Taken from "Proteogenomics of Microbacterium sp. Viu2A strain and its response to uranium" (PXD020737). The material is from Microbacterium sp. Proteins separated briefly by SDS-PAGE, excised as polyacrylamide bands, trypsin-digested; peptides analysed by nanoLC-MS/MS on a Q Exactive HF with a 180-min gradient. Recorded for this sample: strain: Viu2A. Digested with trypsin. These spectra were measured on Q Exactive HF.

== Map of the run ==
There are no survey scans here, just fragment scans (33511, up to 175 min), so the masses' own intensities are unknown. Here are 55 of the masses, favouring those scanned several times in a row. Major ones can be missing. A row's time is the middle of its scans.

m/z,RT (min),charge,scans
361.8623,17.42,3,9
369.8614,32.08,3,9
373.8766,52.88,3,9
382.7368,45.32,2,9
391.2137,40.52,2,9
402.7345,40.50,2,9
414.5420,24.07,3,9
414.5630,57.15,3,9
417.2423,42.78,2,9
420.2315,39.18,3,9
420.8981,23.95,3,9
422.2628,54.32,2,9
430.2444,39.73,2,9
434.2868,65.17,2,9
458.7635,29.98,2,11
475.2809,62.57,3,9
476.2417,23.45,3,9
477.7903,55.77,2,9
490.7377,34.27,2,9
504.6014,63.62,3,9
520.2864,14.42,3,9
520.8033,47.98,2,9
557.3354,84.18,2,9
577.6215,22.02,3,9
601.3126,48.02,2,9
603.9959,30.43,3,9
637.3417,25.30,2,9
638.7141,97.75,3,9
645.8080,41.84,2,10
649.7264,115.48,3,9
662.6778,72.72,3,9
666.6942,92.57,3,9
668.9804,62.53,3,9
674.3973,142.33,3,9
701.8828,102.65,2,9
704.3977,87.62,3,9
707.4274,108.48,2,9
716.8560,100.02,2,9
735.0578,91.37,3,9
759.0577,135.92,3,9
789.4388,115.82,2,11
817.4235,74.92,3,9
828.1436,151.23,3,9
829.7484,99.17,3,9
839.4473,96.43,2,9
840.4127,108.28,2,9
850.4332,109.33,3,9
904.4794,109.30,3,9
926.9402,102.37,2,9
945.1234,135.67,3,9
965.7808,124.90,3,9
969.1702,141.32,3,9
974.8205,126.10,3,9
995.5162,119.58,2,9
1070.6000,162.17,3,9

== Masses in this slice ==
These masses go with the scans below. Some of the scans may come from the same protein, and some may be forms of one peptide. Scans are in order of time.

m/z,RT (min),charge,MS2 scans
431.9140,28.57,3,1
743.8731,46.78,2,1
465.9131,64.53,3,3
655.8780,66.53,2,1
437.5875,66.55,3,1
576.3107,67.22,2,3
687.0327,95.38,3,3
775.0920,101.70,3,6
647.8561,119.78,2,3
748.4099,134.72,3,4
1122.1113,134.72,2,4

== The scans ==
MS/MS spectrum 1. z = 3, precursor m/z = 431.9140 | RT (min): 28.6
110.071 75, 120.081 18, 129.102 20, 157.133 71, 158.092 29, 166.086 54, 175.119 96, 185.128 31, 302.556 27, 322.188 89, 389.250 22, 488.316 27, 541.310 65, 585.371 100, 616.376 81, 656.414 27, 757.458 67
Marked peaks: 175.119 = y1 +R | 389.250 = y3 +TL | 488.316 = y4 +V | 585.371 = y5 +P | 656.414 = y6 +A | 757.458 = y7 +T | 185.128 = b2 +LA | 158.092 = y1-NH3 | 157.133 = a2 | 110.071 = imm. H
Putative IDs:
1. LAQSHTAPVTLR [99%]
Protein: HPr family phosphocarrier protein (NMQ05_06330, A0ACD4B9R1, Microbacterium maritypicum)

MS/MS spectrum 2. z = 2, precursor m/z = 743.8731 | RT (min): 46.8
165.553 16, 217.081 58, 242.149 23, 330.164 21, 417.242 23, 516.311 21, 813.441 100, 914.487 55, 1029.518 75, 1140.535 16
Marked peaks: 417.242 = y4 | 516.311 = y5 +V | 813.441 = y8 +PAE | 914.487 = y9 +T | 1029.518 = y10 +D | 217.081 = b2 +TD | 330.164 = b3 +I | 1140.535 = y11-NH3 | 242.149 = internal-IQ
Putative IDs:
1. TDIQDTPAEVAAQK [99%]
Protein: Acetylglutamate kinase (argB, A0ACD4B9X3, Microbacterium maritypicum)

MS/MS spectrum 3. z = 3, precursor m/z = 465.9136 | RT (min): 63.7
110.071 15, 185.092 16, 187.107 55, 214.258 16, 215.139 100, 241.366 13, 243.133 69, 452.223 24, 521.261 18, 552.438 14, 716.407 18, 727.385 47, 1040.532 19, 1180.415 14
Marked peaks: 452.223 = y4 | 727.385 = y6 +FK | 1040.532 = y9 +PSE | 243.133 = b2 +LE | 521.261 = b10-NH3^2+ | 215.139 = a2 | 185.092 = internal-PS
Putative IDs:
1. LEIPSEFKGGYR [90%]
Protein: Acetylglutamate kinase (argB, A0ACD4B9X3, Microbacterium maritypicum)

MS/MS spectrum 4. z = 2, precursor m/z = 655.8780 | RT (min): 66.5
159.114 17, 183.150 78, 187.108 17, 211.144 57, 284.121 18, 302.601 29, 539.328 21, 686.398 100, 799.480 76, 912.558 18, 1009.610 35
Marked peaks: 539.328 = y5 | 686.398 = y6 +F | 799.480 = y7 +I | 912.558 = y8 +I | 1009.610 = y9 +P | 187.108 = b2 +VS | 284.121 = b3-H2O | 159.114 = a2 | 183.150 = internal-PI-CO | 211.144 = internal-PI
Putative IDs:
1. VSDPIIFGHVVK [99%]
Protein: Isocitrate dehydrogenase [NADP] (MLI01_13220, A0A4Y4B897, Microbacterium maritypicum)

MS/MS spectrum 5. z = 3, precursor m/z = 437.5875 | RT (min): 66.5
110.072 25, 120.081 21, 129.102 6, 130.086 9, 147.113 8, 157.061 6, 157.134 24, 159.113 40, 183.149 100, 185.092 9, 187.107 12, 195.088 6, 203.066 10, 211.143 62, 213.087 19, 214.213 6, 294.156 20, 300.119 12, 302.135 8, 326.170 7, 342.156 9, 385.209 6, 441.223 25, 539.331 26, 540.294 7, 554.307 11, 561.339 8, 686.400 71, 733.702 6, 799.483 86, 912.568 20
Same neutral mass as scan 4, in a different charge state and at about the same time. Shared peaks include that scan's b2, y5, y6, y7 and y8.
Marked peaks: 147.113 = y1 +K | 539.331 = y5 | 686.400 = y6 +F | 799.483 = y7 +I | 912.568 = y8 +I | 187.107 = b2 +VS | 302.135 = b3 +D | 129.102 = y1-H2O | 130.086 = y1-NH3 | 159.113 = a2 | 183.149 = internal-PI-CO | 185.092 = internal-DP-CO | 195.088 = internal-GH | 203.066 = internal-SD | 211.143 = internal-PI | 213.087 = internal-DP | 294.156 = internal-GHV | 300.119 = internal-SDP | 326.170 = internal-DPI | 342.156 = internal-FGH | 441.223 = internal-FGHV | 110.072 = imm. H | 120.081 = imm. F
Putative IDs:
1. VSDPIIFGHVVK [99%]
Protein: Isocitrate dehydrogenase [NADP] (MLI01_13220, A0A4Y4B897, Microbacterium maritypicum)

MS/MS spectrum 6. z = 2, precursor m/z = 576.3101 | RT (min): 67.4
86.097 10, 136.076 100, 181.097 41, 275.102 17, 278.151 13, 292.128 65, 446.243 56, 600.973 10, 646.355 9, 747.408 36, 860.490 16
Marked peaks: 278.151 = y2 +MK | 446.243 = y4 +PA | 646.355 = y6 +SI | 747.408 = y7 +T | 860.490 = y8 +I | 292.128 = b2 +YQ | 275.102 = b2-NH3 | 86.097 = imm. L/I | 136.076 = imm. Y
Putative IDs:
1. YQITSIPAMK [99%]
Protein: Thioredoxin (trxA, A0ACD4B5X6, Microbacterium maritypicum)

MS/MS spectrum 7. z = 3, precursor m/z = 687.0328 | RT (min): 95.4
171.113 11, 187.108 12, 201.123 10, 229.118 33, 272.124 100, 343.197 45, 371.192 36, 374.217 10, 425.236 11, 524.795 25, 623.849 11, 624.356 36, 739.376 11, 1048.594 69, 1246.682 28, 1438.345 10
Marked peaks: 374.217 = y4 | 624.356 = y6 +HL | 739.376 = y7 +D | 1048.594 = y10 +PVL | 524.795 = y10^2+ | 1246.682 = y12 +PT | 623.849 = y12^2+ | 272.124 = b3 +VGD | 371.192 = b4 +V | 343.197 = a4 | 201.123 = internal-VE-CO | 229.118 = internal-VE | 425.236 = internal-PVLD
Putative IDs:
1. VGDVVEVDPTPVLDHLAAGR [90%]
Protein: Acetylglutamate kinase (argB, A0ACD4B9X3, Microbacterium maritypicum)

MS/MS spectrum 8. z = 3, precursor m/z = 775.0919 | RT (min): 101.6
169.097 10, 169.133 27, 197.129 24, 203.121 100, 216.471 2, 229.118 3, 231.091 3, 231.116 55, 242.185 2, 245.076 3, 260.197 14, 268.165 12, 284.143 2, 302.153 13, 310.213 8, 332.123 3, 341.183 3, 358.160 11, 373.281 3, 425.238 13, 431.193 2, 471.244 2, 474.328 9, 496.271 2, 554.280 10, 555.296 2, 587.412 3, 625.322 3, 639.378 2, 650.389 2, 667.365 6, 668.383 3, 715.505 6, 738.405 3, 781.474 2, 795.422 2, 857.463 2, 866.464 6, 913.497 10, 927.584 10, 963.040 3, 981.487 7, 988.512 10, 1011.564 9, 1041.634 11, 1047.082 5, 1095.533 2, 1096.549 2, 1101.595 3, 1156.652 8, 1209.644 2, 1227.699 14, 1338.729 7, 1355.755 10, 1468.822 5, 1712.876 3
Marked peaks: 260.197 = y2 +LK | 373.281 = y3 +I | 474.328 = y4 +T | 587.412 = y5 +I | 715.505 = y6 +K | 927.584 = y8 +PD | 1041.634 = y9 +N | 1156.652 = y10 +D | 1227.699 = y11 +A | 1355.755 = y12 +Q | 1468.822 = y13 +I | 913.497 = y16^2+ +LDE | 963.040 = y17^2+ +V | 1011.564 = y18^2+ +P | 1047.082 = y19^2+ +A | 231.116 = b2 +MV | 302.153 = b3 +A | 242.185 = y2-H2O | 1338.729 = y12-NH3 | 284.143 = b3-H2O | 203.121 = a2 | 169.097 = internal-AP | 169.133 = internal-PV-CO | 197.129 = internal-PV | 229.118 = internal-LD | 245.076 = internal-DE | 268.165 = internal-VAP | 310.213 = internal-PVL | 341.183 = internal-PDK | 358.160 = internal-LDE | 425.238 = internal-PVLD | 471.244 = internal-LDEI | 554.280 = internal-PVLDE | 667.365 = internal-PVLDEI
Putative IDs:
1. MVAPVLDEIQADNPDKITILK [99%]
Protein: Thioredoxin (trxA, A0ACD4B5X6, Microbacterium maritypicum)

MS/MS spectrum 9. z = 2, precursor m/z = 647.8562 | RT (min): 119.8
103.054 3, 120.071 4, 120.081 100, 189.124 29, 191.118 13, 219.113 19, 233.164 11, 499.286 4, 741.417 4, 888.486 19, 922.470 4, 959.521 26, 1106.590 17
Marked peaks: 189.124 = y2 +IG | 219.113 = b2 +FA | 888.486 = b8 | 959.521 = b9 +A | 1106.590 = b10 +F | 191.118 = a2 | 120.081 = imm. F
Putative IDs:
1. FALEKDLAAFIG [90%]
Protein: Thioredoxin (trxA, A0ACD4B5X6, Microbacterium maritypicum)

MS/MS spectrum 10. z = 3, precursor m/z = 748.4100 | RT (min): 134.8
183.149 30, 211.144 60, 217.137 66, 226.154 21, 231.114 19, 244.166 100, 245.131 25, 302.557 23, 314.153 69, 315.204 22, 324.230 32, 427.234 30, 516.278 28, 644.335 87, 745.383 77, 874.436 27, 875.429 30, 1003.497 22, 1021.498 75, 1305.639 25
Marked peaks: 244.166 = y2 +PK | 315.204 = y3 +A | 516.278 = y6 +GGS | 644.335 = y8 +GA | 745.383 = y9 +T | 874.436 = y10 +E | 1021.498 = y11 +F | 1305.639 = y15 | 245.131 = b2 +ML | 226.154 = y2-H2O | 1003.497 = y11-H2O | 314.153 = b3-H2O | 427.234 = b4-H2O | 217.137 = a2 | 183.149 = internal-PL-CO | 211.144 = internal-PL | 324.230 = internal-PLL
Putative IDs:
1. MLSIVPLLAGGGLFETGAGGSAPK [90%]
Protein: Isocitrate dehydrogenase [NADP] (MLI01_13220, A0A4Y4B897, Microbacterium maritypicum)

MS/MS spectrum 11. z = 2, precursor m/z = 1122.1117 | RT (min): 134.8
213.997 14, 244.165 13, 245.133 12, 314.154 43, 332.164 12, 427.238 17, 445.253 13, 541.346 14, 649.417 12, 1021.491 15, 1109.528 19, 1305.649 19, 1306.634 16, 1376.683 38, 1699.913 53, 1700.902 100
The same neutral mass as scan 10, in a different charge state and at about the same time. The peaks in common include scan 10's b2, y2, y11 and y15.
Marked peaks: 244.165 = y2 +PK | 1021.491 = y11 | 1305.649 = y15 | 1376.683 = y16 +A | 1699.913 = y19 +PLL | 245.133 = b2 +ML | 332.164 = b3 +S | 445.253 = b4 +I | 314.154 = b3-H2O | 427.238 = b4-H2O | 1700.902 = y19 M+1
Putative IDs:
1. MLSIVPLLAGGGLFETGAGGSAPK [90%]
Protein: Isocitrate dehydrogenase [NADP] (MLI01_13220, A0A4Y4B897, Microbacterium maritypicum)

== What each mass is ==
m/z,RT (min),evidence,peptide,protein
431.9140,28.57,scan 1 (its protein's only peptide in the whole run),LAQSHTAPVTLR,HPr family phosphocarrier protein (A0ACD4B9R1) (rests on one peptide)
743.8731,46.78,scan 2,TDIQDTPAEVAAQK,argB
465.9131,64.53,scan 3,LEIPSEFKGGYR,argB
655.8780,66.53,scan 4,VSDPIIFGHVVK,Isocitrate dehydrogenase [NADP] (A0A4Y4B897)
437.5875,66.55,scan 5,VSDPIIFGHVVK,Isocitrate dehydrogenase [NADP] (A0A4Y4B897)
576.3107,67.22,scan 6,YQITSIPAMK,trxA
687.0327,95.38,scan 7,VGDVVEVDPTPVLDHLAAGR,argB
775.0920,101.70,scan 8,MVAPVLDEIQADNPDKITILK,trxA
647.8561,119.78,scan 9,FALEKDLAAFIG,trxA
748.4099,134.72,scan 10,MLSIVPLLAGGGLFETGAGGSAPK,Isocitrate dehydrogenase [NADP] (A0A4Y4B897)
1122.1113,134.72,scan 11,MLSIVPLLAGGGLFETGAGGSAPK,Isocitrate dehydrogenase [NADP] (A0A4Y4B897)

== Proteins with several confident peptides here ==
- Scans 2, 3 and 7: 3 peptides of Acetylglutamate kinase (argB, A0ACD4B9X3, Microbacterium maritypicum). These scans cover residues 2-15, 83-94 and 157-176 of its 305 residues.
- Scans 4, 5, 10 and 11: 2 peptides of Isocitrate dehydrogenase [NADP] (MLI01_13220, A0A4Y4B897, Microbacterium maritypicum). These scans cover residues 261-272 and 563-586 of its 739 residues.
- Scans 6, 8 and 9: 3 peptides of Thioredoxin (trxA, A0ACD4B5X6, Microbacterium maritypicum). These scans cover residues 36-56, 69-78 and 96-107 of its 107 residues.